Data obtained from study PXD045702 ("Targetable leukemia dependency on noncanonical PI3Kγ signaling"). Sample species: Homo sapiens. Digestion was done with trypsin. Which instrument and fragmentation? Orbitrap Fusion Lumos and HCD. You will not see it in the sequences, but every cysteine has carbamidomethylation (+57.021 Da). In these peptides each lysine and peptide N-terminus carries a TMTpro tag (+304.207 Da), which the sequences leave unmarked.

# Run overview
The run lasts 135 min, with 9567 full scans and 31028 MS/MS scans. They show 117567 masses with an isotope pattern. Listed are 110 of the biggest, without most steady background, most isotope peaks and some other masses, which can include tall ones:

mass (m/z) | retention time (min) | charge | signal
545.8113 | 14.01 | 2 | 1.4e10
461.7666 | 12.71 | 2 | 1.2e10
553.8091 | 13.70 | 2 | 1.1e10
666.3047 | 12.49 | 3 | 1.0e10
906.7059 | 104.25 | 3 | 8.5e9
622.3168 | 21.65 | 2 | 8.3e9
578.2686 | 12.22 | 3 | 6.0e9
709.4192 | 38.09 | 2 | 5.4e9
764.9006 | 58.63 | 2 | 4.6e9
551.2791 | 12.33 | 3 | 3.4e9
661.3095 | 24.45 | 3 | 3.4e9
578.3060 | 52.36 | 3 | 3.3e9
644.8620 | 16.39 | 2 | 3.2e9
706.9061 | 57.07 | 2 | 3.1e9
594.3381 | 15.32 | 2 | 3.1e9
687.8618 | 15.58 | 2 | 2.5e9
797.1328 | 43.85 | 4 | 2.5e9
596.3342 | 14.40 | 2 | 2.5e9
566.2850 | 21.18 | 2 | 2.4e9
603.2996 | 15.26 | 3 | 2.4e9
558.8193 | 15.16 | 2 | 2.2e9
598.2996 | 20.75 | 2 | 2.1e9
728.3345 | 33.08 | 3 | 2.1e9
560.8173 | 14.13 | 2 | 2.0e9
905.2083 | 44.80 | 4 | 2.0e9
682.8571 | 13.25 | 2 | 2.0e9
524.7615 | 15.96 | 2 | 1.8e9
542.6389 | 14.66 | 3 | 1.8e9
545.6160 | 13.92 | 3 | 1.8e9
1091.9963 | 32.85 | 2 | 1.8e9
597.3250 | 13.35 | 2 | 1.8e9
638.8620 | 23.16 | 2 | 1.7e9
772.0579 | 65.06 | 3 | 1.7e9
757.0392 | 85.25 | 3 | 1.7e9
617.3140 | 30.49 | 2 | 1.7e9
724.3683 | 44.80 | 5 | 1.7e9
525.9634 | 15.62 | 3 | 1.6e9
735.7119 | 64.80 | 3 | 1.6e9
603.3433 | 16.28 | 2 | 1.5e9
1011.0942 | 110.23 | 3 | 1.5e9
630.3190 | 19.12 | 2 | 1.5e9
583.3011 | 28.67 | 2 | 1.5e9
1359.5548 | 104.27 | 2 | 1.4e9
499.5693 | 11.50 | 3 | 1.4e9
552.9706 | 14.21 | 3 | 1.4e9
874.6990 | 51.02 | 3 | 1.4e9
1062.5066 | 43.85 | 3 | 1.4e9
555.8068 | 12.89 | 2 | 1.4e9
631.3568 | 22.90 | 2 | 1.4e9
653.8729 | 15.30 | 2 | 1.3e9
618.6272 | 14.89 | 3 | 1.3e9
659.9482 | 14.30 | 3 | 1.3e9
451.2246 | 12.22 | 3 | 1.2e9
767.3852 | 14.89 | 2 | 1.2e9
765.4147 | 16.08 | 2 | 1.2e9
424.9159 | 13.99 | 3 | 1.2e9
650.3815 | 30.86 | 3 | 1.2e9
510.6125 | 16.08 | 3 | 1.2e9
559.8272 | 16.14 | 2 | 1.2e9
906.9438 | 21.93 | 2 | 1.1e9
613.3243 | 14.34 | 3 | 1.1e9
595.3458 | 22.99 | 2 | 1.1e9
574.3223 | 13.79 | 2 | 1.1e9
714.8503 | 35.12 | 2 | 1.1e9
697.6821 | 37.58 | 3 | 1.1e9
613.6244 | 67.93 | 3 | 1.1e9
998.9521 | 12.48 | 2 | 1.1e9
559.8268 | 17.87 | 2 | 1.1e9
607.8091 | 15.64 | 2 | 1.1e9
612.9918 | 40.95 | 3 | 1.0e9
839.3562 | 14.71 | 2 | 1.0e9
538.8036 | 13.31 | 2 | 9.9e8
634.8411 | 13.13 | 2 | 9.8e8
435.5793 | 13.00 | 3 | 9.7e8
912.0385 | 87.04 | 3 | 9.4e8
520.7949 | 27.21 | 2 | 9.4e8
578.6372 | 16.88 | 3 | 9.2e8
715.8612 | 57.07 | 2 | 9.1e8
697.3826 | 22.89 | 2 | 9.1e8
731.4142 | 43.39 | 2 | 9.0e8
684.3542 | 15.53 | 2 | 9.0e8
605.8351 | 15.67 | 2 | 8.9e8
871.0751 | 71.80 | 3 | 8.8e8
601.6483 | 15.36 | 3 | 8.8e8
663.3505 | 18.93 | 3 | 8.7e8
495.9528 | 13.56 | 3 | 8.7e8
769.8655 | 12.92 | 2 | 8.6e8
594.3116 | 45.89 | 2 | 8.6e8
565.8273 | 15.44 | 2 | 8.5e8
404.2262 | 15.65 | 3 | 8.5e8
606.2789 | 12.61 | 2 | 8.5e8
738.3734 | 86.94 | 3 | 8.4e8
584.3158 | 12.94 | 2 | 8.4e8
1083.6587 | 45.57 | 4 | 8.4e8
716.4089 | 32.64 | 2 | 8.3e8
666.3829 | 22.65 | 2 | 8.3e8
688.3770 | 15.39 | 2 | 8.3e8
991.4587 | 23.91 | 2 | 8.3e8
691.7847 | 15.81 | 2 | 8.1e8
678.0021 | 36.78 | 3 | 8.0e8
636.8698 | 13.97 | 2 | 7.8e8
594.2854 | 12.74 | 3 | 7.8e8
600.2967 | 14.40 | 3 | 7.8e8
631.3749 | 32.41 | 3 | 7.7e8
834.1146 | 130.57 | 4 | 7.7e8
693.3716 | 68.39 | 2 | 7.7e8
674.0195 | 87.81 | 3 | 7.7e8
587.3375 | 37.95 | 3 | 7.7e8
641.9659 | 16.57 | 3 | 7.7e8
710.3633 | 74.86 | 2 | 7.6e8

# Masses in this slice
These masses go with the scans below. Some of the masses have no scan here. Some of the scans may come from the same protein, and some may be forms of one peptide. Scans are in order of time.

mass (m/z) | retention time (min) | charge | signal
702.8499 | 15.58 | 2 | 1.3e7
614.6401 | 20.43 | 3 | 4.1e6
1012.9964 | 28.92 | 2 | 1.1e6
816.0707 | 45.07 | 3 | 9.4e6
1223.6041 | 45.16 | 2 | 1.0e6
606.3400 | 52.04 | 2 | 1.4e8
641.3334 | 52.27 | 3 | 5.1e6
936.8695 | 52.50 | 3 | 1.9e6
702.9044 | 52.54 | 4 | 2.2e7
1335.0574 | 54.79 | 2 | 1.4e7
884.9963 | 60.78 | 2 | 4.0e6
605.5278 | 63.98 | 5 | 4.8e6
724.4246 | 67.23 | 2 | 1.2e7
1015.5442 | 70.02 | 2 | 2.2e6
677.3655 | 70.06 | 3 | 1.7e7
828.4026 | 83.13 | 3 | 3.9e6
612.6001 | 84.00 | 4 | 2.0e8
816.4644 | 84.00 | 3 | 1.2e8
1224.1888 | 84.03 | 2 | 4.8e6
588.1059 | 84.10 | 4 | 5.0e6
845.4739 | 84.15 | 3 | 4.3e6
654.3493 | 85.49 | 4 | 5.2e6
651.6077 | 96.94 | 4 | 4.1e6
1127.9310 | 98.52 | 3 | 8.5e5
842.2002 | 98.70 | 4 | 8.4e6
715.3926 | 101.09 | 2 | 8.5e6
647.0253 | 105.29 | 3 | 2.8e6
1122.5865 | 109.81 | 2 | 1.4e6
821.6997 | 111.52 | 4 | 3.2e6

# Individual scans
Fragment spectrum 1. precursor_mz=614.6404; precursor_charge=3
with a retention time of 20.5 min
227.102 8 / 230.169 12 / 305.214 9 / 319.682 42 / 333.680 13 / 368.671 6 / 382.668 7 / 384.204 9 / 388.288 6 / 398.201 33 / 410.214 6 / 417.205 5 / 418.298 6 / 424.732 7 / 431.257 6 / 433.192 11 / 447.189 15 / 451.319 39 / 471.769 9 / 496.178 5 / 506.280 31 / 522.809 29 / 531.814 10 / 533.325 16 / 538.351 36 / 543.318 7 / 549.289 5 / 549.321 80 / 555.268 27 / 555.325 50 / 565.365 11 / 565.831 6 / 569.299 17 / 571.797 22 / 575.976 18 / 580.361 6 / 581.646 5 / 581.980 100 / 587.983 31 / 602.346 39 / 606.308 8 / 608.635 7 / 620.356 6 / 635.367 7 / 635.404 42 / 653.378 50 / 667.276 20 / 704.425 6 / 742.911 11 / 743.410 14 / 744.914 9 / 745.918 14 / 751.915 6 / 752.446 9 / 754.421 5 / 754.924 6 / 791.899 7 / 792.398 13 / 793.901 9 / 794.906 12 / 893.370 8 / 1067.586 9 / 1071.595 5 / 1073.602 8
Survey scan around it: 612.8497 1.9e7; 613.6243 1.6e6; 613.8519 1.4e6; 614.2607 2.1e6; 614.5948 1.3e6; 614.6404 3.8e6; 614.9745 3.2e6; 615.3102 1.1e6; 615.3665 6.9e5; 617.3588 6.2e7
Best candidate: LDS[Phospho]PSRS[Phospho]PSK - 95%
Fragment matches: 305.214 -> intact tag | 418.298 -> b1+ | 451.319 -> y1+ | 471.769 -> b6-H3PO4++ | 522.809 -> y7-H3PO4++ | 533.325 -> b2+ | 538.351 -> y2+ | 555.268 -> b7-H3PO4++ | 571.797 -> y7++ | 581.980 -> parent-H3PO4+++ | 602.346 -> b3-H3PO4+ | 606.308 -> y8-H3PO4++ | 608.635 -> parent-H2O+++ | 635.404 -> y3+ | 704.425 -> y4-H3PO4+

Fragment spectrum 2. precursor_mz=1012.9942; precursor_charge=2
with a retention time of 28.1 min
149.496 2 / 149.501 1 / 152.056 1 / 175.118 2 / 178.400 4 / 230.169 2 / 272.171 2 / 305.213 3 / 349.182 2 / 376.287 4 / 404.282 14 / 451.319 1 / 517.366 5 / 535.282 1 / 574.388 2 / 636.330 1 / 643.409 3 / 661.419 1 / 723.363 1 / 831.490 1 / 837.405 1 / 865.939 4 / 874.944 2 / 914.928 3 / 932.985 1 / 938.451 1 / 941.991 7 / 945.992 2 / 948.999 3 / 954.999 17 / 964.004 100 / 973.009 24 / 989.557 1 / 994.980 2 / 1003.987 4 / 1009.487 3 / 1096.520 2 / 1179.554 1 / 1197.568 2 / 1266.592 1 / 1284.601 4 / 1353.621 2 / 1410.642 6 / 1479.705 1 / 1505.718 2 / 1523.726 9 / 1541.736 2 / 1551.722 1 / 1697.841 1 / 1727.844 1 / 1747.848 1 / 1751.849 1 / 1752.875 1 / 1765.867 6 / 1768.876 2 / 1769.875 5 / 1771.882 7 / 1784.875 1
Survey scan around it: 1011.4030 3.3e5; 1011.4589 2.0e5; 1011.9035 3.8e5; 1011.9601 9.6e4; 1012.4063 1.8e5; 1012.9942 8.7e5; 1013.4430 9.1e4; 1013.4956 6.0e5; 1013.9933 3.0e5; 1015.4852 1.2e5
Best candidate: VLGS[Phospho]STSATNSTSVSSR - 50% or VLGSS[Phospho]TSATNSTSVSSR - 45%
Fragment matches for the leading candidate: 175.118 -> y1+ | 305.213 -> intact tag | 349.182 -> y3+ | 376.287 -> a1+ | 404.282 -> b1+ | 517.366 -> b2+ | 535.282 -> y5+ | 574.388 -> b3+ | 636.330 -> y6+ | 643.409 -> b4-H3PO4+ | 723.363 -> y7+ | 831.490 -> b6-H3PO4+ | 837.405 -> y8+ | 938.451 -> y9+ | 964.004 -> parent-H3PO4++ | 989.557 -> b8-H3PO4+ | 1003.987 -> parent-H2O++ | 1009.487 -> y10+ | 1096.520 -> y11+ | 1179.554 -> y12-H2O+ | 1197.568 -> y12+ | 1266.592 -> y13-H2O+ | 1284.601 -> y13+ | 1353.621 -> y14-H3PO4+ | 1410.642 -> y15-H3PO4+ | 1523.726 -> y16-H3PO4+ | 1752.875 -> b16-H3PO4+

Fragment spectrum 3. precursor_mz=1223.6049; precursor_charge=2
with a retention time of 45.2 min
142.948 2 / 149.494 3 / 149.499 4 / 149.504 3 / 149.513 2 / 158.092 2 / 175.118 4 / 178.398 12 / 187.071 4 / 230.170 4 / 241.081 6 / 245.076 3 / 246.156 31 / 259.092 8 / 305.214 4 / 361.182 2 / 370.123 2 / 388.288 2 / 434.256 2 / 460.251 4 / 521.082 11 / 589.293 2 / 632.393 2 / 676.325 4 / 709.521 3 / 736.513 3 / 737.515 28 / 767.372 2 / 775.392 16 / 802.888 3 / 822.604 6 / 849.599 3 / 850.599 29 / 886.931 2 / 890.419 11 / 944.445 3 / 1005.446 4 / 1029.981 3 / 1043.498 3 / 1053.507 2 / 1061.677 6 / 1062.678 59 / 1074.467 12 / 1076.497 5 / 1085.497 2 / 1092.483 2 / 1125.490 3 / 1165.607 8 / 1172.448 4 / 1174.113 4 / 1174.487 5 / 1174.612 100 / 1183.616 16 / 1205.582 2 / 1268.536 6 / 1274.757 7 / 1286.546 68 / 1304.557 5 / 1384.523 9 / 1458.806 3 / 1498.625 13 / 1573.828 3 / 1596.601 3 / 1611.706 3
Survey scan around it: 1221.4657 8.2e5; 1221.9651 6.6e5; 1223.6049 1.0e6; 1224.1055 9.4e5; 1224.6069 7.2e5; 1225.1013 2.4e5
Best candidate: KIPDPDS[Phospho]DDVSEVDAR - 99%
Fragment matches: 158.092 -> y1-NH3+ | 175.118 -> y1+ | 187.071 -> int. DA | 246.156 -> y2+ | 305.214 -> intact tag | 361.182 -> y3+ | 460.251 -> y4+ | 589.293 -> y5+ | 676.325 -> y6+ | 709.521 -> a1+ | 737.515 -> b1+ | 775.392 -> y7+ | 822.604 -> a2+ | 850.599 -> b2+ | 890.419 -> y8+ | 1005.446 -> y9+ | 1062.678 -> b4+ | 1074.467 -> y10-H3PO4+ | 1172.448 -> y10+ | 1174.612 -> parent-H3PO4++ | 1274.757 -> b6+ | 1286.546 -> y12-H3PO4+ | 1384.523 -> y12+ | 1458.806 -> b8-H3PO4+ | 1498.625 -> y14-H3PO4+ | 1573.828 -> b9-H3PO4+ | 1596.601 -> y14+ | 1611.706 -> y15-H3PO4+

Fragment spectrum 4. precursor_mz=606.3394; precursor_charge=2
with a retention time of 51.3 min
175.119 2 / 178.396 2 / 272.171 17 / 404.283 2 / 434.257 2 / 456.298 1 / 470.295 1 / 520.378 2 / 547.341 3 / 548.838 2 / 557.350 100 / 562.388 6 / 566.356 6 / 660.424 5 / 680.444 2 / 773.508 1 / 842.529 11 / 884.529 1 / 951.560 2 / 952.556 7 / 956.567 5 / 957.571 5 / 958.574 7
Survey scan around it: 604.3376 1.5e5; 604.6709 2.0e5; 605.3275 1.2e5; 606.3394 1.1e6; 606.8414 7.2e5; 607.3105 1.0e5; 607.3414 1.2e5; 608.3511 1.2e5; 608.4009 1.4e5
Best candidate: ELILS[Phospho]PR - 99%
Fragment matches: 175.119 -> y1+ | 272.171 -> y2+ | 434.257 -> b1+ | 547.341 -> b2+ | 557.350 -> parent-H3PO4++ | 660.424 -> b3+ | 680.444 -> y6-H3PO4+ | 773.508 -> b4+ | 842.529 -> b5-H3PO4+

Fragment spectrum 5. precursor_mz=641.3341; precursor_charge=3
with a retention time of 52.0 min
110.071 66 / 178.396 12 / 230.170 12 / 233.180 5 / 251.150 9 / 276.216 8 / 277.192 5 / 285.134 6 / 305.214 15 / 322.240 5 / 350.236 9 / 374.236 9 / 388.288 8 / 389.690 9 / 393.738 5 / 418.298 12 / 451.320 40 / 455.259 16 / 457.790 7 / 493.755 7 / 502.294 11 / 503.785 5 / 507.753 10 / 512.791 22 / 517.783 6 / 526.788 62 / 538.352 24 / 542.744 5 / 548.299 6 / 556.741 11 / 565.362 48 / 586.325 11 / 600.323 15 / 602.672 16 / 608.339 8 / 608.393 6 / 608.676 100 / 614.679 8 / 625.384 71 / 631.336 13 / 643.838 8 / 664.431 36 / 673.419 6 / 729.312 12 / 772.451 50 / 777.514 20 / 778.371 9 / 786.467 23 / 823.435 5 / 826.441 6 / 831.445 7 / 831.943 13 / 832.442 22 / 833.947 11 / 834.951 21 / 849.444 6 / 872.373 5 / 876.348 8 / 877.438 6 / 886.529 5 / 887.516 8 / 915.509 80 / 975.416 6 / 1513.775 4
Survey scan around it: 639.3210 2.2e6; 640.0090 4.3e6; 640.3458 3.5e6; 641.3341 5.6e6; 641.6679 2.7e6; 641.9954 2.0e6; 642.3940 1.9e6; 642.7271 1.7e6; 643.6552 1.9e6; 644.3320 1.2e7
Best candidate: LIS[Phospho]GEEHFSSK - 99%
Fragment matches: 110.071 -> imm(H) | 285.134 -> int. HF | 305.214 -> intact tag | 418.298 -> b1+ | 451.320 -> y1+ | 455.259 -> y5++ | 526.788 -> b7-H3PO4++ | 538.352 -> y2+ | 600.323 -> b8-H3PO4++ | 608.676 -> parent-H3PO4+++ | 625.384 -> y3+ | 643.838 -> b9-H3PO4++ | 772.451 -> y4+ | 786.467 -> b5-H3PO4+ | 915.509 -> b6-H3PO4+

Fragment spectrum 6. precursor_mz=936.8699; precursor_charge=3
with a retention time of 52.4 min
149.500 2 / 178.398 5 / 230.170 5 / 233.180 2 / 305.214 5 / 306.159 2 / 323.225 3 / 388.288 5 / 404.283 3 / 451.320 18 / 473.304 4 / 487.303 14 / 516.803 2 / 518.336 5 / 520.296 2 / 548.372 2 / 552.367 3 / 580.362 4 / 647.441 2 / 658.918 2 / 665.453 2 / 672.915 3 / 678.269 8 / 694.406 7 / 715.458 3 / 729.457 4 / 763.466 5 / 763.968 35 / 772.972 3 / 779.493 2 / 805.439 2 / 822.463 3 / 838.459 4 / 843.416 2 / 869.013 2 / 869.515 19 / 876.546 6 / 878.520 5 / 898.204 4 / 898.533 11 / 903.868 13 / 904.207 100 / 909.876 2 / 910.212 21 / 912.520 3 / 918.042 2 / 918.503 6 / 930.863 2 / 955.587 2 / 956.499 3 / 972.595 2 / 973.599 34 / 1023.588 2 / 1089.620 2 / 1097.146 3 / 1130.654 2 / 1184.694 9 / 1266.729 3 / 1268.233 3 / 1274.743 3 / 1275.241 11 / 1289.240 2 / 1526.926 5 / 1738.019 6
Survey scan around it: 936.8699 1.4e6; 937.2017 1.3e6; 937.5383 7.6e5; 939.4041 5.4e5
Best candidate: GRPPAEKLS[Phospho]PNPPNLTK - 99%
Fragment matches: 305.214 -> intact tag | 451.320 -> y1+ | 487.303 -> y6++ | 518.336 -> b2+ | 552.367 -> y2+ | 647.441 -> y3-H2O+ | 665.453 -> y3+ | 672.915 -> b7++ | 729.457 -> b8++ | 763.968 -> b9-H3PO4++ | 779.493 -> y4+ | 869.515 -> b11-H3PO4++ | 876.546 -> y5+ | 904.207 -> parent-H3PO4+++ | 912.520 -> b6+ | 918.042 -> b12-H3PO4++ | 918.503 -> b11++ | 930.863 -> parent-H2O+++ | 955.587 -> y6-H2O+ | 973.599 -> y6+ | 1023.588 -> b14-H3PO4++ | 1097.146 -> y15-H3PO4++ | 1130.654 -> b16-H3PO4++ | 1184.694 -> y8+ | 1526.926 -> b9-H3PO4+ | 1738.019 -> b11-H3PO4+

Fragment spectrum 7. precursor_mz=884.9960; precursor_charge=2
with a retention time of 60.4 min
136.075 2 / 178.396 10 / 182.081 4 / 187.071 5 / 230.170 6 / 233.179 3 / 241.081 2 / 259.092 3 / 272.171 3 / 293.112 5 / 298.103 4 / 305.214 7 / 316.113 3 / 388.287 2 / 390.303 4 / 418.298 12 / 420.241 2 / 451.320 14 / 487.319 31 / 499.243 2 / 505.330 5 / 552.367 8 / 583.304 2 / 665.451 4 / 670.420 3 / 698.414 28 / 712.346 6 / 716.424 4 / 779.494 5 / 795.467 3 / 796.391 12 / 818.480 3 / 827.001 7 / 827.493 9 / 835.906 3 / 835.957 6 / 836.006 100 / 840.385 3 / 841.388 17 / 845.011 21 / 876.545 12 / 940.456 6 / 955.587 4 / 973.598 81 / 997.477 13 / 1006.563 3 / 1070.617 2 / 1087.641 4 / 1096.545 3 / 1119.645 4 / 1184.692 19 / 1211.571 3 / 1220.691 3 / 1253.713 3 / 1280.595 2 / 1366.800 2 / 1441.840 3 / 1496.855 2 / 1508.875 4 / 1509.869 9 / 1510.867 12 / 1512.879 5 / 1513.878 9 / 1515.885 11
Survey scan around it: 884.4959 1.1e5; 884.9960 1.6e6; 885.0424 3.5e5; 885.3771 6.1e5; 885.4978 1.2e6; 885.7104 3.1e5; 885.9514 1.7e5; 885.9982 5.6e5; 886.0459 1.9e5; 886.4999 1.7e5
Relative to scan 6, the neutral mass is about 1039.61 Da lighter. The peaks in common include that scan's y1+, y2+, y3+, y4+, y5+, y6+ and y8+.
Best candidate: LS[Phospho]PNPPNLTK - 99%
Fragment matches: 305.214 -> intact tag | 390.303 -> a1+ | 418.298 -> b1+ | 451.320 -> y1+ | 487.319 -> b2-H3PO4+ | 552.367 -> y2+ | 665.451 -> y3+ | 698.414 -> b4-H3PO4+ | 779.494 -> y4+ | 795.467 -> b5-H3PO4+ | 796.391 -> b4+ | 836.006 -> parent-H3PO4++ | 876.545 -> y5+ | 955.587 -> y6-H2O+ | 973.598 -> y6+ | 1006.563 -> b7-H3PO4+ | 1070.617 -> y7-NH3+ | 1087.641 -> y7+ | 1119.645 -> b8-H3PO4+ | 1184.692 -> y8+ | 1220.691 -> b9-H3PO4+ | 1253.713 -> y9-H3PO4+

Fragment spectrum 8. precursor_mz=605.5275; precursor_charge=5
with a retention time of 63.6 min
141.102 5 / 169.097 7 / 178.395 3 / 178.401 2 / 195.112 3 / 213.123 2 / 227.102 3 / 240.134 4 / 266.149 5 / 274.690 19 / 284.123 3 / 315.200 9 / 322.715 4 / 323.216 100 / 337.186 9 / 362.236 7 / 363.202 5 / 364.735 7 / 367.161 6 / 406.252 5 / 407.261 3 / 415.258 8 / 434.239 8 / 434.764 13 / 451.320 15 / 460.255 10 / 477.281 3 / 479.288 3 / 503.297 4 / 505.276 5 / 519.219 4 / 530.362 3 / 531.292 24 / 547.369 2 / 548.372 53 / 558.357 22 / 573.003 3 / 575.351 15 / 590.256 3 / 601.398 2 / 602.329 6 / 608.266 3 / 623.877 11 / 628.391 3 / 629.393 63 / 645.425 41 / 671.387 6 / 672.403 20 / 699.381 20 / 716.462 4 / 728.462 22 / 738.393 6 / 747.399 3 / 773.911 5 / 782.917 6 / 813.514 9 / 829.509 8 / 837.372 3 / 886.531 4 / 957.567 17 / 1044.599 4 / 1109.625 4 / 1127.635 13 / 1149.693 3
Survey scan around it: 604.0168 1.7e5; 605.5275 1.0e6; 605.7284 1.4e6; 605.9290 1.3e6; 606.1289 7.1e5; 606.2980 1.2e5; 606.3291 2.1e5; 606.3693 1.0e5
Best candidate: GPVAVTGAST[Phospho]PEGTAPPPPAAPAPPK - 90% or GPVAVTGASTPEGT[Phospho]APPPPAAPAPPK - 10%
Fragment matches for the leading candidate: 141.102 -> int. AP-CO | 169.097 -> int. AP | 195.112 -> int. PP | 227.102 -> int. PE | 240.134 -> int. PAA | 266.149 -> int. APP | 274.690 -> y2++ | 284.123 -> int. PEG | 323.216 -> y3++ | 337.186 -> int. PPAA | 362.236 -> b1+ | 363.202 -> int. APPP | 407.261 -> y5++ | 434.239 -> int. PPPAA | 451.320 -> y1+ | 460.255 -> int. PPPPA | 505.276 -> int. PPAAPA | 530.362 -> a3+ | 531.292 -> int. PPPPAA | 548.372 -> y2+ | 558.357 -> b3+ | 575.351 -> y9++ | 601.398 -> a4+ | 623.877 -> y10++ | 629.393 -> b4+ | 645.425 -> y3+ | 672.403 -> y11++ | 716.462 -> y4+ | 728.462 -> b5+ | 813.514 -> y5+ | 829.509 -> b6+ | 886.531 -> b7+ | 957.567 -> b8+ | 1044.599 -> b9+ | 1127.635 -> b10-H3PO4+ | 1149.693 -> y9+

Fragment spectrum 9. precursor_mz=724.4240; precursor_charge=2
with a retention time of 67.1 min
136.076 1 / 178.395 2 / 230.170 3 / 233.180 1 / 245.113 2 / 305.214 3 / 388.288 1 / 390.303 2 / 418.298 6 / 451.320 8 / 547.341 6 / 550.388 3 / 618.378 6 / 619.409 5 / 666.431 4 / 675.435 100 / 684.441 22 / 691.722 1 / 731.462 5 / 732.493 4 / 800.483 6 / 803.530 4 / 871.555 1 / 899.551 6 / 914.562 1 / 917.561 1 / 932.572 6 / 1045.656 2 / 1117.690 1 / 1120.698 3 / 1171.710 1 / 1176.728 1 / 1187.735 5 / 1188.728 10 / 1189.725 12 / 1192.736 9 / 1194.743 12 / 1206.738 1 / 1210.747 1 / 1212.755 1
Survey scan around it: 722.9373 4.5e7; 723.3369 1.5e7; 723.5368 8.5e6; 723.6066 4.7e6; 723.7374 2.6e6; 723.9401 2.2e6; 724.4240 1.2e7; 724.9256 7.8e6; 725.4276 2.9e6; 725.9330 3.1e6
Best candidate: LEALS[Phospho]VK - 99%
Fragment matches: 305.214 -> intact tag | 390.303 -> a1+ | 418.298 -> b1+ | 451.320 -> y1+ | 547.341 -> b2+ | 550.388 -> y2+ | 618.378 -> b3+ | 619.409 -> y3-H3PO4+ | 675.435 -> parent-H3PO4++ | 731.462 -> b4+ | 732.493 -> y4-H3PO4+ | 800.483 -> b5-H3PO4+ | 803.530 -> y5-H3PO4+ | 899.551 -> b6-H3PO4+ | 932.572 -> y6-H3PO4+

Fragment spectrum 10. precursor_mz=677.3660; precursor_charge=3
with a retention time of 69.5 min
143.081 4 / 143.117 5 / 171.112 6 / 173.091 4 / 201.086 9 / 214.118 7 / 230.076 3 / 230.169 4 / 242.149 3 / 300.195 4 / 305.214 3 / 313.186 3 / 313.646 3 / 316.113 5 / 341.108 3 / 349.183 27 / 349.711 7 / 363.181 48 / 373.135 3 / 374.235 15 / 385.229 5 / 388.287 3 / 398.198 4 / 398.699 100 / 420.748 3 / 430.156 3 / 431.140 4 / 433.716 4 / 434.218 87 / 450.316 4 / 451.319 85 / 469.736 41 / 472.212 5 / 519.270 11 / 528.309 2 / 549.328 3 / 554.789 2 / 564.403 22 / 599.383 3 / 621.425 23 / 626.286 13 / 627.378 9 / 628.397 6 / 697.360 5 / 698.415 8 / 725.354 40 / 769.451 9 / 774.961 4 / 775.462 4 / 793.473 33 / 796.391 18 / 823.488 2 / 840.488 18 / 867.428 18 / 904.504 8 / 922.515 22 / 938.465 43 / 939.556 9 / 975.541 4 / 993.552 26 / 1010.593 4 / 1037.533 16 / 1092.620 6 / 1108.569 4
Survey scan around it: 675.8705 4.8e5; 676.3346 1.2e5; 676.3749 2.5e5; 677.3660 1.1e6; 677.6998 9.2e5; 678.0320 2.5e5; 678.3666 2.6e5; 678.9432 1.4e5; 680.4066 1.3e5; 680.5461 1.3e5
Best candidate: S[Phospho]PGVAAAVAEDGGLK - 99%
Fragment matches: 143.081 -> int. AA | 143.117 -> int. VA-CO | 171.112 -> int. VA | 173.091 -> int. AE-CO | 201.086 -> int. AE | 214.118 -> int. AAA | 230.076 -> int. DGG | 242.149 -> int. VAA | 305.214 -> intact tag | 313.186 -> int. VAAA | 316.113 -> int. AED | 373.135 -> int. AEDG | 451.319 -> y1+ | 472.212 -> b1+ | 528.309 -> b3-H3PO4+ | 564.403 -> y2+ | 621.425 -> y3+ | 626.286 -> b3+ | 627.378 -> b4-H3PO4+ | 697.360 -> a4+ | 698.415 -> b5-H3PO4+ | 725.354 -> b4+ | 769.451 -> b6-H3PO4+ | 775.462 -> y5-H2O+ | 793.473 -> y5+ | 796.391 -> b5+ | 840.488 -> b7-H3PO4+ | 867.428 -> b6+ | 904.504 -> y6-H2O+ | 922.515 -> y6+ | 938.465 -> b7+ | 939.556 -> b8-H3PO4+ | 975.541 -> y7-H2O+ | 993.552 -> y7+ | 1010.593 -> b9-H3PO4+ | 1037.533 -> b8+ | 1092.620 -> y8+ | 1108.569 -> b9+

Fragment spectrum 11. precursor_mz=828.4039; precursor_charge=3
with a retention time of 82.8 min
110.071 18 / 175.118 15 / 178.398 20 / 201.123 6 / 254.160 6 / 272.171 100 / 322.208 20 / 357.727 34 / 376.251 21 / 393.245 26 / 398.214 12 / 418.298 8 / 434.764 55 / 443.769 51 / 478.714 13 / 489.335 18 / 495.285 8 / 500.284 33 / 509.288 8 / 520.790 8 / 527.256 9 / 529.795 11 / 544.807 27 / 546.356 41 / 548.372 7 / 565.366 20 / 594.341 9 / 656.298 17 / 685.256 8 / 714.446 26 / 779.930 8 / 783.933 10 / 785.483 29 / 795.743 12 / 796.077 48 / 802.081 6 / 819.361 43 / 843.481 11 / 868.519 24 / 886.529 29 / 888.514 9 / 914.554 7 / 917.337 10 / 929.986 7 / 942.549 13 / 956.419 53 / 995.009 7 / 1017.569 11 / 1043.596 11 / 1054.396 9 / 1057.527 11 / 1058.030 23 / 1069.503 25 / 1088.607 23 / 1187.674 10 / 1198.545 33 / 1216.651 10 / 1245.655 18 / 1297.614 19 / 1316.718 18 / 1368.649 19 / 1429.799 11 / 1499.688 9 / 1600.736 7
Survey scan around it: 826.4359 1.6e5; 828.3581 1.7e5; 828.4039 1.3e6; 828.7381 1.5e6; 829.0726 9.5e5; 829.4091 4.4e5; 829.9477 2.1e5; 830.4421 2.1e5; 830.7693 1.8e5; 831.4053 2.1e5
Best candidate: ALGPAATMAVELHYEEGS[Phospho]PR - 99%
Fragment matches: 110.071 -> imm(H) | 175.118 -> y1+ | 254.160 -> y2-H2O+ | 272.171 -> y2+ | 376.251 -> b1+ | 398.214 -> y4-H3PO4+ | 478.714 -> y8-H3PO4++ | 489.335 -> b2+ | 527.256 -> y5-H3PO4+ | 546.356 -> b3+ | 656.298 -> y6-H3PO4+ | 714.446 -> b5+ | 783.933 -> b13++ | 785.483 -> b6+ | 795.743 -> parent-H3PO4+++ | 819.361 -> y7-H3PO4+ | 868.519 -> b7-H2O+ | 886.529 -> b7+ | 917.337 -> y7+ | 929.986 -> b15++ | 956.419 -> y8-H3PO4+ | 1017.569 -> b8+ | 1054.396 -> y8+ | 1057.527 -> b18-H3PO4++ | 1058.030 -> b18-H3PO4++ M+1 | 1069.503 -> y9-H3PO4+ | 1088.607 -> b9+ | 1187.674 -> b10+ | 1198.545 -> y10-H3PO4+ | 1297.614 -> y11-H3PO4+ | 1316.718 -> b11+ | 1368.649 -> y12-H3PO4+ | 1429.799 -> b12+ | 1499.688 -> y13-H3PO4+ | 1600.736 -> y14-H3PO4+

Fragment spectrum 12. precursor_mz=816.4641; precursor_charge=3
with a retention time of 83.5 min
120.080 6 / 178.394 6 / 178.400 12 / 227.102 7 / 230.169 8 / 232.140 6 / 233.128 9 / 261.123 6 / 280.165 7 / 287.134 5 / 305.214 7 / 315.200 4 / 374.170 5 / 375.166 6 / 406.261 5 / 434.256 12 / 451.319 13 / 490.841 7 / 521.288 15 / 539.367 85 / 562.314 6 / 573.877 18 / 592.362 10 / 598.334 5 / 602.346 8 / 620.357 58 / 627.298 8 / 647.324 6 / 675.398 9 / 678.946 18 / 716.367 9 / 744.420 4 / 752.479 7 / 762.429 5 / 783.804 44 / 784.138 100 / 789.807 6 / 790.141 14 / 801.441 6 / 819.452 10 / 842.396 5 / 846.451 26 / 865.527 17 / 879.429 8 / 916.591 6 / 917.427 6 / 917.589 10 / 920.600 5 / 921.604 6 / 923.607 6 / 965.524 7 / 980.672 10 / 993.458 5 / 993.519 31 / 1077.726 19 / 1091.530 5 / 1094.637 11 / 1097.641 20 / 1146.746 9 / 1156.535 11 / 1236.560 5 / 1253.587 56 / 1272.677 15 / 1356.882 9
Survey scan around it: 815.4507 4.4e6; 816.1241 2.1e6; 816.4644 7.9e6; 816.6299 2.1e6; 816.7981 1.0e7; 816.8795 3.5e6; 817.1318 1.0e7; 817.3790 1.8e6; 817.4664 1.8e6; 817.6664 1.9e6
Best candidate: ESVPEFPLS[Phospho]PPKK - 99%
Fragment matches: 120.080 -> imm(F) | 227.102 -> int. PE | 305.214 -> intact tag | 374.170 -> int. PEF | 406.261 -> a1+ | 434.256 -> b1+ | 451.319 -> y1+ | 490.841 -> y3++ | 521.288 -> b2+ | 539.367 -> y4++ | 573.877 -> y5-H3PO4++ | 592.362 -> a3+ | 602.346 -> b3-H2O+ | 620.357 -> b3+ | 678.946 -> y7-H3PO4++ | 752.479 -> y8-H3PO4++ | 783.804 -> parent-H3PO4+++ | 784.138 -> parent-H3PO4+++ M+1 | 846.451 -> b5+ | 865.527 -> y10-H3PO4++ | 965.524 -> a6+ | 980.672 -> y3+ | 993.519 -> b6+ | 1077.726 -> y4+ | 1146.746 -> y5-H3PO4+ | 1272.677 -> b9-H3PO4+ | 1356.882 -> y7-H3PO4+

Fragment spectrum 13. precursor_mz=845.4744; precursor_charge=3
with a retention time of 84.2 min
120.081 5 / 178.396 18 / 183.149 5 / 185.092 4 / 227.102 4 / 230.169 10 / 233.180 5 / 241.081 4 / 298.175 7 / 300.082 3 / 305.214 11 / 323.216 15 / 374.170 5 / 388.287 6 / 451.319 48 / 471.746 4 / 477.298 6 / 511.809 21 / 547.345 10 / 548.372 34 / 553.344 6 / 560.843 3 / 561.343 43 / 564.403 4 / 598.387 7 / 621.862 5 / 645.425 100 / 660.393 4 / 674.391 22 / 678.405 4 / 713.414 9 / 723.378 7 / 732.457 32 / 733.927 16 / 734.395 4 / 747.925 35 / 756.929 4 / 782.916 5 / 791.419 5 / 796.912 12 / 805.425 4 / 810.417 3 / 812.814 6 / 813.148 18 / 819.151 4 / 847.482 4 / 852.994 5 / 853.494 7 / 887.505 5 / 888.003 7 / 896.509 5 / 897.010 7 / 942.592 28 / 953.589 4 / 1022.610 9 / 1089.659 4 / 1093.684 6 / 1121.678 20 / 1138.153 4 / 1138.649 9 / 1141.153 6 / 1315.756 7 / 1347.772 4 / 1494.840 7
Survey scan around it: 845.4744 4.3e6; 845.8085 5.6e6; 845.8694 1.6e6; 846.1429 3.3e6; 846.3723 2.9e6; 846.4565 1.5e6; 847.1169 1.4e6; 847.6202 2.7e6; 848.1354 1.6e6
Best candidate: SKES[Phospho]VPEFPLSPPK - 99%
Fragment matches: 120.081 -> imm(F) | 185.092 -> int. SP | 227.102 -> int. PE | 298.175 -> int. PLS | 305.214 -> intact tag | 323.216 -> y3++ | 374.170 -> int. PEF | 451.319 -> y1+ | 477.298 -> b3++ | 511.809 -> b4-H3PO4++ | 548.372 -> y2+ | 561.343 -> b5-H3PO4++ | 645.425 -> y3+ | 674.391 -> b7-H3PO4++ | 723.378 -> b7++ | 732.457 -> y4+ | 747.925 -> b8-H3PO4++ | 791.419 -> y11++ | 796.912 -> b8++ | 812.814 -> parent-H3PO4+++ | 813.148 -> parent-H3PO4+++ M+1 | 852.994 -> b10-H3PO4++ | 853.494 -> b10-H3PO4++ M+1 | 896.509 -> b11-H3PO4++ | 897.010 -> b11-H3PO4++ M+1 | 942.592 -> y6+ | 953.589 -> b3+ | 1022.610 -> b4-H3PO4+ | 1089.659 -> y7+ | 1121.678 -> b5-H3PO4+ | 1315.756 -> y9+ | 1347.772 -> b7-H3PO4+ | 1494.840 -> b8-H3PO4+

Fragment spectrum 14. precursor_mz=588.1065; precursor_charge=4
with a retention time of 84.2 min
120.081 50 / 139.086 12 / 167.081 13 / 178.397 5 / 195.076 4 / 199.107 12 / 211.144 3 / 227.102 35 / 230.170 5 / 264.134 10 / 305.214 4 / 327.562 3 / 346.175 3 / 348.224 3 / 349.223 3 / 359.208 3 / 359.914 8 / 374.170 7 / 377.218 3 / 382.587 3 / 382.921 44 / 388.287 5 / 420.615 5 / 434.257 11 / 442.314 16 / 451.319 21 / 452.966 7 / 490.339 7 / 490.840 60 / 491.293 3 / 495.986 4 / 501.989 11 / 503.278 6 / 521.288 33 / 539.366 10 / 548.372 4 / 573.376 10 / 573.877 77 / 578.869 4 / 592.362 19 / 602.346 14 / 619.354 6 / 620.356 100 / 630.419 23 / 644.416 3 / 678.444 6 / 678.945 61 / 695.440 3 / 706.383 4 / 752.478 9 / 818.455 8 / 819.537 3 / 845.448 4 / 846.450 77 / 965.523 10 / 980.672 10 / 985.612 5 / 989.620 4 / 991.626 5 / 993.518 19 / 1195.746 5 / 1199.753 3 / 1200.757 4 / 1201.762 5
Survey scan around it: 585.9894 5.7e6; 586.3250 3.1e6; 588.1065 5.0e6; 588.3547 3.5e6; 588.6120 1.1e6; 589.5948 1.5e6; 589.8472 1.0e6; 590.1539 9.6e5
Against scan 12, this peptide measures about 97.97 Da lighter. Recurring here: that scan's b2+, b3+, b5+, b6+, y1+, y3+, y3++ and y4++.
Best candidate: ESVPEFPLS[Dehydrated]PPKK - 90%
Fragment matches: 120.081 -> imm(F) | 139.086 -> int. S[Dehydrated]P-CO | 167.081 -> int. S[Dehydrated]P | 199.107 -> int. PE-CO | 211.144 -> int. PL | 227.102 -> int. PE | 264.134 -> int. S[Dehydrated]PP | 305.214 -> intact tag | 327.562 -> y3+++ | 359.914 -> y4+++ | 374.170 -> int. PEF | 377.218 -> int. PLS[Dehydrated]P | 382.921 -> y5+++ | 420.615 -> y6+++ | 434.257 -> b1+ | 442.314 -> y2++ | 451.319 -> y1+ | 452.966 -> y7+++ | 490.840 -> y3++ | 501.989 -> y8+++ | 503.278 -> b2-H2O+ | 521.288 -> b2+ | 539.366 -> y4++ | 573.877 -> y5++ | 592.362 -> a3+ | 602.346 -> b3-H2O+ | 620.356 -> b3+ | 630.419 -> y6++ | 678.945 -> y7++ | 752.478 -> y8++ | 818.455 -> a5+ | 846.450 -> b5+ | 965.523 -> a6+ | 980.672 -> y3+ | 993.518 -> b6+

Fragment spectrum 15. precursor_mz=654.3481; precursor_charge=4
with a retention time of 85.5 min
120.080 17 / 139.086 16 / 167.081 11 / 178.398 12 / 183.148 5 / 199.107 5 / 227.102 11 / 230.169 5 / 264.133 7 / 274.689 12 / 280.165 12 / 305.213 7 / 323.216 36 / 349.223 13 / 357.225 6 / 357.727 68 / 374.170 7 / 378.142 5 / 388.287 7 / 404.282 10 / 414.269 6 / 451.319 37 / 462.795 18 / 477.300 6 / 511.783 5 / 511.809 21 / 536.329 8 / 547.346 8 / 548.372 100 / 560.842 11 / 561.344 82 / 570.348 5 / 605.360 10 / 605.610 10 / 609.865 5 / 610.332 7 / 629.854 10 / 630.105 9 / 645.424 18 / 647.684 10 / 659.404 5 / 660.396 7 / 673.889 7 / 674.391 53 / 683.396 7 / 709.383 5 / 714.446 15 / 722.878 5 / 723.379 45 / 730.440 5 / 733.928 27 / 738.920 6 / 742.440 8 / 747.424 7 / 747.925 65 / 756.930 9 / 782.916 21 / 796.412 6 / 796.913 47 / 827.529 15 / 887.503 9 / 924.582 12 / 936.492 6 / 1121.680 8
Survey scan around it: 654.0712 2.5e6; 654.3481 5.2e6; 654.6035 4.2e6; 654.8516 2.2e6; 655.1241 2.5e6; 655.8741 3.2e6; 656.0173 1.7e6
Relative to scan 13, the neutral mass is about 79.96 Da heavier. The peaks in common include scan 13's b3++, b7++, b8++, y1+, y2+, y3+ and y3++.
Best candidate: SKES[Phospho]VPEFPLS[Phospho]PPK - 85% or S[Phospho]KESVPEFPLS[Phospho]PPK - 10%
Fragment matches for the leading candidate: 120.080 -> imm(F) | 199.107 -> int. PE-CO | 227.102 -> int. PE | 274.689 -> y2++ | 305.213 -> intact tag | 323.216 -> y3++ | 357.727 -> y4-H3PO4++ | 374.170 -> int. PEF | 378.142 -> int. PLS[Phospho] | 414.269 -> y5-H3PO4++ | 451.319 -> y1+ | 462.795 -> y6-H3PO4++ | 477.300 -> b3++ | 511.783 -> y6++ | 511.809 -> b4-H3PO4++ | 536.329 -> y7-H3PO4++ | 548.372 -> y2+ | 561.344 -> b5-H3PO4++ | 609.865 -> b6-H3PO4++ | 610.332 -> b5++ | 629.854 -> parent-H3PO4++++ | 630.105 -> parent-H3PO4++++ M+1 | 645.424 -> y3+ | 674.391 -> b7-H3PO4++ | 714.446 -> y4-H3PO4+ | 723.379 -> b7++ | 747.925 -> b8-H3PO4++ | 796.913 -> b8++ | 827.529 -> y5-H3PO4+ | 924.582 -> y6-H3PO4+ | 936.492 -> b11-H3PO4++ | 1121.680 -> b5-H3PO4+

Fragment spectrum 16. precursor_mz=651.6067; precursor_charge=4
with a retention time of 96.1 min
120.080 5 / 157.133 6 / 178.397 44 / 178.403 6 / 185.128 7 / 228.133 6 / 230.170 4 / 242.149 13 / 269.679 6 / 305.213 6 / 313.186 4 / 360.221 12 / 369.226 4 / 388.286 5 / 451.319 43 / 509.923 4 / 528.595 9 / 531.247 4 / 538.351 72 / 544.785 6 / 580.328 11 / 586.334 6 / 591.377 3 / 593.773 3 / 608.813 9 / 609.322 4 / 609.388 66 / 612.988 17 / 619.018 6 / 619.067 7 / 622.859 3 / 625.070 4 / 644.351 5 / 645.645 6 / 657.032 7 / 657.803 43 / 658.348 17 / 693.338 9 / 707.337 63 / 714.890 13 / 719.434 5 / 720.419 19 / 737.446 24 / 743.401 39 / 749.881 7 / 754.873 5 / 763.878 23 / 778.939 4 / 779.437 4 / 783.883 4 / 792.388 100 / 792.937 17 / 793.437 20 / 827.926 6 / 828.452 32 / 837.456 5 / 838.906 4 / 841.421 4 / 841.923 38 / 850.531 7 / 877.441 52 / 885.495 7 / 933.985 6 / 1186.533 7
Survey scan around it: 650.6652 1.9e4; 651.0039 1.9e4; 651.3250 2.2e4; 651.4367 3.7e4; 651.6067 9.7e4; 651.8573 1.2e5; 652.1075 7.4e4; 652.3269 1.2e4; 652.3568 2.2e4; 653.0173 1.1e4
Best candidate: S[Phospho]NSRLEDQVIGVALQASK - 60% or SNS[Phospho]RLEDQVIGVALQASK - 40%
Fragment matches for the leading candidate: 157.133 -> int. AL-CO | 185.128 -> int. AL | 228.133 -> int. QV | 242.149 -> int. LQ | 269.679 -> y2++ | 305.213 -> intact tag | 313.186 -> int. ALQ | 360.221 -> y4-H2O++ | 369.226 -> y4++ | 451.319 -> y1+ | 538.351 -> y2+ | 544.785 -> b7-H3PO4++ | 591.377 -> y3-H2O+ | 593.773 -> b7++ | 608.813 -> b8-H3PO4++ | 609.388 -> y3+ | 657.803 -> b8++ | 658.348 -> b9-H3PO4++ | 707.337 -> b9++ | 714.890 -> b10-H3PO4++ | 719.434 -> y4-H2O+ | 720.419 -> y4-NH3+ | 737.446 -> y4+ | 743.401 -> b11-H3PO4++ | 754.873 -> b10-H2O++ | 763.878 -> b10++ | 783.883 -> b11-NH3++ | 792.388 -> b11++ | 792.937 -> b12-H3PO4++ | 793.437 -> b12-H3PO4++ M+1 | 828.452 -> b13-H3PO4++ | 841.923 -> b12++ | 850.531 -> y5+ | 877.441 -> b13++ | 933.985 -> b14++ | 1186.533 -> b7+

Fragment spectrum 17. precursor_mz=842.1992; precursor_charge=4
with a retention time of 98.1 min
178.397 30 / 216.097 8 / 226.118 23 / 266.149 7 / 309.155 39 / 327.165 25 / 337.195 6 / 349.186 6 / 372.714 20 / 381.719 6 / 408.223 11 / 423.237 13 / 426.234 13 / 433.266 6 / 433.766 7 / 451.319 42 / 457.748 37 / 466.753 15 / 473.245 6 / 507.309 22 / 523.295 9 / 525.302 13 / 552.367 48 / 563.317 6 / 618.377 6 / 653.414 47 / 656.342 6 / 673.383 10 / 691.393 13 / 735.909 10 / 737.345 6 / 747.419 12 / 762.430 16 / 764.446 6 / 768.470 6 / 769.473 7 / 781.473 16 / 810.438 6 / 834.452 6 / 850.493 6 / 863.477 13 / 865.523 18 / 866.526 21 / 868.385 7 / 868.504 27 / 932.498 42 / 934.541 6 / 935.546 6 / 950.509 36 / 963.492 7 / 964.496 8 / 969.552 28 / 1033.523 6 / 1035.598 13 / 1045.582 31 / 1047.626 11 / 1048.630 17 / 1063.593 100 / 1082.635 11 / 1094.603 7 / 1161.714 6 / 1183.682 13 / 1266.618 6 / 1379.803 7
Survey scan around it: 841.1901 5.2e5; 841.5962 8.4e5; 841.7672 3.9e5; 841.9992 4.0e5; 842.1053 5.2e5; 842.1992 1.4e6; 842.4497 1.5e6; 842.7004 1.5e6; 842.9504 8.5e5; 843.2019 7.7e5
Best candidate: TTPSATSLPQT[Phospho]VVMTSPVTLTSQTTK - 60% or TTPSATSLPQTVVMTS[Phospho]PVTLTSQTTK - 25%
Fragment matches for the leading candidate: 216.097 -> int. SQ | 226.118 -> int. PQ | 426.234 -> int. SLPQ | 451.319 -> y1+ | 507.309 -> b2+ | 552.367 -> y2+ | 653.414 -> y3+ | 673.383 -> b4-H2O+ | 691.393 -> b4+ | 762.430 -> b5+ | 764.446 -> y4-NH3+ | 781.473 -> y4+ | 850.493 -> y5-H2O+ | 863.477 -> b6+ | 868.504 -> y5+ | 932.498 -> b7-H2O+ | 950.509 -> b7+ | 969.552 -> y6+ | 1035.598 -> a8+ | 1045.582 -> b8-H2O+ | 1063.593 -> b8+ | 1082.635 -> y7+ | 1183.682 -> y8+ | 1379.803 -> y10+

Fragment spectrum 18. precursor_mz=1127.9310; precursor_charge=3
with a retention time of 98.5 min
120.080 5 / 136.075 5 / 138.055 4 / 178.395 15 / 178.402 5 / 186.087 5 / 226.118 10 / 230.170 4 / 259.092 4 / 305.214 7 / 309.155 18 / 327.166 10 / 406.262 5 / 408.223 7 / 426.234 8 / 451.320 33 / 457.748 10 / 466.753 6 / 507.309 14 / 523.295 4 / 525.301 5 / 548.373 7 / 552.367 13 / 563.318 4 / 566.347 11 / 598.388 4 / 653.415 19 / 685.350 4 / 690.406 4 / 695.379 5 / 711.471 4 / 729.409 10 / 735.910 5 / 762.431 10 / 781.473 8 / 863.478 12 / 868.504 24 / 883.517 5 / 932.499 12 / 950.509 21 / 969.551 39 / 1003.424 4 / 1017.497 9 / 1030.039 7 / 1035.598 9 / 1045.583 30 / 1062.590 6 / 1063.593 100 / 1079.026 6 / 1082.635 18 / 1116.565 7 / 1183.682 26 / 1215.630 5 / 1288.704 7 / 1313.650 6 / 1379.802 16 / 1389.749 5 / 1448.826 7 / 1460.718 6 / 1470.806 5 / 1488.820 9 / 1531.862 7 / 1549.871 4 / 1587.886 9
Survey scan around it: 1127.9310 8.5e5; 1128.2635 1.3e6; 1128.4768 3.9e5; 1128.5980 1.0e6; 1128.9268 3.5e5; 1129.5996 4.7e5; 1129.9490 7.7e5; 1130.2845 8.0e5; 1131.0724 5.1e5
Best candidate: TTPSATSLPQTVVM[Oxidation]TS[Phospho]PVTLTSQTTK - 98%
Fragment matches: 226.118 -> int. PQ | 305.214 -> intact tag | 309.155 -> int. PQT-H2O | 327.166 -> int. PQT | 406.262 -> b1+ | 426.234 -> int. SLPQ | 451.320 -> y1+ | 507.309 -> b2+ | 525.301 -> int. PQTVV | 552.367 -> y2+ | 653.415 -> y3+ | 690.406 -> y10++ | 762.431 -> b5+ | 781.473 -> y4+ | 863.478 -> b6+ | 868.504 -> y5+ | 932.499 -> b7-H2O+ | 950.509 -> b7+ | 969.551 -> y6+ | 1035.598 -> a8+ | 1045.583 -> b8-H2O+ | 1063.593 -> b8+ | 1082.635 -> y7+ | 1183.682 -> y8+ | 1288.704 -> b10+ | 1379.802 -> y10+ | 1389.749 -> b11+ | 1448.826 -> y11-H3PO4+ | 1470.806 -> b12-H2O+ | 1488.820 -> b12+ | 1549.871 -> y12-H3PO4+ | 1587.886 -> b13+

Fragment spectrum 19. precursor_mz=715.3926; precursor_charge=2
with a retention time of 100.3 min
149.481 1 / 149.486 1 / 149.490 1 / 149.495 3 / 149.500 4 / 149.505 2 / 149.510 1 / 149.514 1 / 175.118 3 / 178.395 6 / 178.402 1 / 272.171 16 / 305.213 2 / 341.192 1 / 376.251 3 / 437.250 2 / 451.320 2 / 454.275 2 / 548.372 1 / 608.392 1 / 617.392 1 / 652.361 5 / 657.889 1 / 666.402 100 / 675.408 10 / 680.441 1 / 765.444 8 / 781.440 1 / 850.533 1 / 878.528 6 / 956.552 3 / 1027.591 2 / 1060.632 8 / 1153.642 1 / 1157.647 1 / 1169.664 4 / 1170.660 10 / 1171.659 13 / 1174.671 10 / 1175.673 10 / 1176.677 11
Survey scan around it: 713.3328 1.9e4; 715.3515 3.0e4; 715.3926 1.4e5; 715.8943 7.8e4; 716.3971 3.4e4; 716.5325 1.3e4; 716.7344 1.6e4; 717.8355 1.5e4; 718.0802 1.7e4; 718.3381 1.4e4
Relative to scan 4, the neutral mass is about 218.11 Da heavier. Shared peaks include that scan's y1+ and y2+. Moved by the same mass: that scan's b1+ to 652.361 (b3+ here), b2+ to 765.444 (b4+ here), b3+ to 878.528 (b5+ here).
Best candidate: AFELILS[Phospho]PR - 99%
Fragment matches: 175.118 -> y1+ | 272.171 -> y2+ | 305.213 -> intact tag | 341.192 -> y3-H3PO4+ | 376.251 -> b1+ | 454.275 -> y4-H3PO4+ | 652.361 -> b3+ | 666.402 -> parent-H3PO4++ | 680.441 -> y6-H3PO4+ | 765.444 -> b4+ | 850.533 -> a5+ | 878.528 -> b5+ | 956.552 -> y8-H3PO4+ | 1060.632 -> b7-H3PO4+

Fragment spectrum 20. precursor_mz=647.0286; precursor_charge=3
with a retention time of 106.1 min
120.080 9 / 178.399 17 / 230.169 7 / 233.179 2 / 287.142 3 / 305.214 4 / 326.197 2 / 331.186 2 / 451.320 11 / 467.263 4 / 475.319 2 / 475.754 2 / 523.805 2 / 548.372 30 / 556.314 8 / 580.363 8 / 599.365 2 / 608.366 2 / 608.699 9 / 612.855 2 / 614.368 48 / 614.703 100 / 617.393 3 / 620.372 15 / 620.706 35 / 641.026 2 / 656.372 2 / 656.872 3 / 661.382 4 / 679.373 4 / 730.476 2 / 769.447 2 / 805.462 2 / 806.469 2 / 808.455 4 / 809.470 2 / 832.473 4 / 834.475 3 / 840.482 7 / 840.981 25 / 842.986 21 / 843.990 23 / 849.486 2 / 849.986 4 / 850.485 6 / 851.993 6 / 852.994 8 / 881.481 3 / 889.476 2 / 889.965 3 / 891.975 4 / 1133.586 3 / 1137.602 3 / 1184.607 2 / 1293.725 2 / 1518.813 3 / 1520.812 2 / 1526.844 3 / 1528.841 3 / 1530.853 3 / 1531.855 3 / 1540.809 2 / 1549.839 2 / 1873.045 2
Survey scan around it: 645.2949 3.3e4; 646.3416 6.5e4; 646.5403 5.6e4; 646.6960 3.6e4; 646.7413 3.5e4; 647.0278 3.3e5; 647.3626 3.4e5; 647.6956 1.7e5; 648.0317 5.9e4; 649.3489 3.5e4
Best candidate: GIGEFFRLS[Phospho]PK - 99%
Fragment matches: 120.080 -> imm(F) | 305.214 -> intact tag | 451.320 -> y1+ | 475.319 -> b2+ | 548.372 -> y2+ | 556.314 -> b7++ | 612.855 -> b8++ | 614.368 -> parent-H3PO4+++ | 614.703 -> parent-H3PO4+++ M+1 | 617.393 -> y3-H3PO4+ | 641.026 -> parent-H2O+++ | 661.382 -> b4+ | 730.476 -> y4-H3PO4+ | 808.455 -> b5+ | 1293.725 -> b9-H3PO4+

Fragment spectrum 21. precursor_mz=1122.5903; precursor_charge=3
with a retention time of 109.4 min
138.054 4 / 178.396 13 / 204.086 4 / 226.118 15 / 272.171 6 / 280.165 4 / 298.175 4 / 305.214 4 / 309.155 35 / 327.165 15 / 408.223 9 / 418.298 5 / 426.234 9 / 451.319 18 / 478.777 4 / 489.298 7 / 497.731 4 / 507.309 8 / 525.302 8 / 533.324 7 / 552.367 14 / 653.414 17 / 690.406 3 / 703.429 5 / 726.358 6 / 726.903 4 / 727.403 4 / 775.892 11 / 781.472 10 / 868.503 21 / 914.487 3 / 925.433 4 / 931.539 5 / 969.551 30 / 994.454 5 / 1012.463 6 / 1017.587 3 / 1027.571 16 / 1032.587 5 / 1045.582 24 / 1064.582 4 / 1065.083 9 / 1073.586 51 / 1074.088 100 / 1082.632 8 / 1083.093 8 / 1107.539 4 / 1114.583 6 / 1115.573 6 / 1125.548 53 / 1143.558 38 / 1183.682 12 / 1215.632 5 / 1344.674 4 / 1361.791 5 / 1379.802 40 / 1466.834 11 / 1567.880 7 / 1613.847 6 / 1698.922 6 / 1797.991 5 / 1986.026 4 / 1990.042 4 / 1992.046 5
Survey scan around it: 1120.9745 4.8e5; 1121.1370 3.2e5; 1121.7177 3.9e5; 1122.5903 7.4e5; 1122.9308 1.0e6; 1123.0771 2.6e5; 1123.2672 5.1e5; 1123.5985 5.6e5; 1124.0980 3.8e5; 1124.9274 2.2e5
Relative to scan 18, this peptide measures about 16.02 Da lighter. The peaks in common include scan 18's y3+, y4+, y5+, y6+, y7+, y8+, y10+ and y10++.
Best candidate: TTPS[Phospho]ATSLPQTVVMTSPVTLTSQTTK - 75% or TTPSAT[Phospho]SLPQTVVMTSPVTLTSQTTK - 10%
Fragment matches for the leading candidate: 226.118 -> int. PQ | 280.165 -> int. SLP-H2O | 298.175 -> int. SLP | 305.214 -> intact tag | 309.155 -> int. PQT-H2O | 327.165 -> int. PQT | 426.234 -> int. SLPQ | 451.319 -> y1+ | 489.298 -> b2-H2O+ | 507.309 -> b2+ | 525.302 -> int. PQTVV | 552.367 -> y2+ | 653.414 -> y3+ | 690.406 -> y10++ | 781.472 -> y4+ | 868.503 -> y5+ | 925.433 -> b6-H2O+ | 969.551 -> y6+ | 1012.463 -> b7-H2O+ | 1045.582 -> b8-H3PO4+ | 1082.632 -> y7+ | 1125.548 -> b8-H2O+ | 1143.558 -> b8+ | 1183.682 -> y8+ | 1361.791 -> y10-H2O+ | 1379.802 -> y10+ | 1466.834 -> y11+ | 1567.880 -> y12+ | 1698.922 -> y13+ | 1797.991 -> y14+

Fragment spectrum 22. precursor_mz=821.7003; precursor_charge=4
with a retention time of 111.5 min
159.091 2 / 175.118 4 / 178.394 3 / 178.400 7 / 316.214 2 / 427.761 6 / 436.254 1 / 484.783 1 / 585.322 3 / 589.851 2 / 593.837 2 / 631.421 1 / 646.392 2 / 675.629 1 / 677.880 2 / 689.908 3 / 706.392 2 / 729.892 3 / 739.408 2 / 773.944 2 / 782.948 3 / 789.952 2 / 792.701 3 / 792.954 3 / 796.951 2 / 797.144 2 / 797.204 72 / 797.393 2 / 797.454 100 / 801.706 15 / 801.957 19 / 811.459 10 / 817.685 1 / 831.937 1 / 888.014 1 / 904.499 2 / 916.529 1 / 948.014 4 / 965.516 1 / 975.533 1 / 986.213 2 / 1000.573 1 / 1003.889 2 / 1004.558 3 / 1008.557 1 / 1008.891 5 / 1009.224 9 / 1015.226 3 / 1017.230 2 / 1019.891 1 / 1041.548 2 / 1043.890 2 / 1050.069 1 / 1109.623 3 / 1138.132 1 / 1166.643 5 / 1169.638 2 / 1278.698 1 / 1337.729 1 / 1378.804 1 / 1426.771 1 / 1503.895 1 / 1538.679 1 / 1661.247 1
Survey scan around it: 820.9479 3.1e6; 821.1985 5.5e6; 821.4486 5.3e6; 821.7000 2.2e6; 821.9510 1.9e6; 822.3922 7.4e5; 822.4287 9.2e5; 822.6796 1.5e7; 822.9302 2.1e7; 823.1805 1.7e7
Best candidate: AVRPGS[Phospho]GGPLLSWPLGPAPPPRPPQLER - 90%
Fragment matches: 159.091 -> imm(W) | 175.118 -> y1+ | 316.214 -> b3++ | 427.761 -> b6-H3PO4++ | 436.254 -> int. PPQL | 484.783 -> b8-H3PO4++ | 585.322 -> y10-NH3++ | 589.851 -> b10-H3PO4++ | 593.837 -> y10++ | 631.421 -> b3+ | 646.392 -> b11-H3PO4++ | 677.880 -> y12++ | 689.908 -> b12-H3PO4++ | 706.392 -> y13++ | 729.892 -> b12-H2O++ | 739.408 -> y6+ | 782.948 -> b13-H3PO4++ | 797.204 -> parent-H3PO4++++ | 797.454 -> parent-H3PO4++++ M+1 | 811.459 -> y15++ | 831.937 -> b13++ | 888.014 -> b15-H3PO4++ | 904.499 -> y16++ | 916.529 -> b16-H3PO4++ | 948.014 -> y17++ | 965.516 -> b16++ | 975.533 -> y8-NH3+ | 1000.573 -> b18-H3PO4++ | 1004.558 -> y18++ | 1109.623 -> y20++ | 1138.132 -> y21++ | 1166.643 -> y22++ | 1169.638 -> y10-NH3+ | 1337.729 -> y12-NH3+ | 1378.804 -> b12-H3PO4+

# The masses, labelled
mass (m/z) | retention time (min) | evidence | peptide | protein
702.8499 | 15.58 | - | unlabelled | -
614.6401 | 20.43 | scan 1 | LDS[Phospho]PSRS[Phospho]PSK | C2CD2L
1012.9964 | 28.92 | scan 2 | VLGS[Phospho]STSATNSTSVSSR (site uncertain) | PCLAF
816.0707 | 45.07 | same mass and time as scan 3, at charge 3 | KIPDPDS[Phospho]DDVSEVDAR | SMARCA4
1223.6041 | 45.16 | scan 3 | KIPDPDS[Phospho]DDVSEVDAR | SMARCA4
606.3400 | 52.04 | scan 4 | ELILS[Phospho]PR | STMN1
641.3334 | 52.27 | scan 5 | LIS[Phospho]GEEHFSSK | DCUN1D5
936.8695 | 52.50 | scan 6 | GRPPAEKLS[Phospho]PNPPNLTK | SMARCA4
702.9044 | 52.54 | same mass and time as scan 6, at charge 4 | GRPPAEKLS[Phospho]PNPPNLTK | SMARCA4
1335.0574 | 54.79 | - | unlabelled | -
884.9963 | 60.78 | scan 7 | LS[Phospho]PNPPNLTK | SMARCA4
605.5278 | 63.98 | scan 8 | GPVAVTGAST[Phospho]PEGTAPPPPAAPAPPK (site uncertain) | SMG9
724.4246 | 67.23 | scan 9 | LEALS[Phospho]VK | RANBP1 (or a close relative)
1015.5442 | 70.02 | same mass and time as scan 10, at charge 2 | S[Phospho]PGVAAAVAEDGGLK | DCUN1D5
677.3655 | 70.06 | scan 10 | S[Phospho]PGVAAAVAEDGGLK | DCUN1D5
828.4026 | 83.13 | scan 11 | ALGPAATMAVELHYEEGS[Phospho]PR | C2CD2L
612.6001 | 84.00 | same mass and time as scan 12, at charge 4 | ESVPEFPLS[Phospho]PPKK | STMN1
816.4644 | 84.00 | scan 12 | ESVPEFPLS[Phospho]PPKK | STMN1
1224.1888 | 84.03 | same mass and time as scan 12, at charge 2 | ESVPEFPLS[Phospho]PPKK | STMN1
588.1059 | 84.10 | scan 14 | ESVPEFPLS[Dehydrated]PPKK | STMN1
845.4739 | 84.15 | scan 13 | SKES[Phospho]VPEFPLSPPK | STMN1
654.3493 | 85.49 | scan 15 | SKES[Phospho]VPEFPLS[Phospho]PPK (site uncertain) | STMN1
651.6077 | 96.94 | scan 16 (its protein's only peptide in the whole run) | S[Phospho]NSRLEDQVIGVALQASK (site uncertain) | QSER1 (rests on one peptide)
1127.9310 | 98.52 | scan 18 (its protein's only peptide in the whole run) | TTPSATSLPQTVVM[Oxidation]TS[Phospho]PVTLTSQTTK | ATF1 (rests on one peptide)
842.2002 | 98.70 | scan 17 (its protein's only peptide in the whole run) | TTPSATSLPQT[Phospho]VVMTSPVTLTSQTTK (site uncertain) | ATF1 (rests on one peptide)
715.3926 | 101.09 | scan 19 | AFELILS[Phospho]PR | STMN1
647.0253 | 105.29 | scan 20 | GIGEFFRLS[Phospho]PK | PCLAF
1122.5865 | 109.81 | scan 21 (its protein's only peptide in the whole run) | TTPS[Phospho]ATSLPQTVVMTSPVTLTSQTTK (site uncertain) | ATF1 (rests on one peptide)
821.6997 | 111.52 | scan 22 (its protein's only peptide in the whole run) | AVRPGS[Phospho]GGPLLSWPLGPAPPPRPPQLER | FBXL19 (rests on one peptide)

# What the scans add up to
- Scans 1 and 11: 2 peptides of Phospholipid transfer protein C2CD2L (C2CD2L, O14523). These scans cover residues 394-413 and 462-471 of its 706 residues.
- Scans 2 and 20: 2 peptides of PCNA-associated factor (PCLAF, Q15004). These scans cover residues 25-41 and 64-74 of its 111 residues.
- Scans 3, 6 and 7: 3 peptides of SWI/SNF-related matrix-associated actin-dependent regulator of chromatin subfamily A member 4 (SMARCA4, P51532). These scans cover residues 689-704 and 1444-1460 of its 1647 residues.
- Scans 4, 12, 13, 14, 15 and 19: 4 peptides of Stathmin (STMN1, P16949). These scans cover residues 19-42 of its 149 residues.
- Scans 5 and 10: 2 peptides of DCN1-like protein 5 (DCUN1D5, Q9BTE7). These scans cover residues 9-23 and 39-49 of its 237 residues.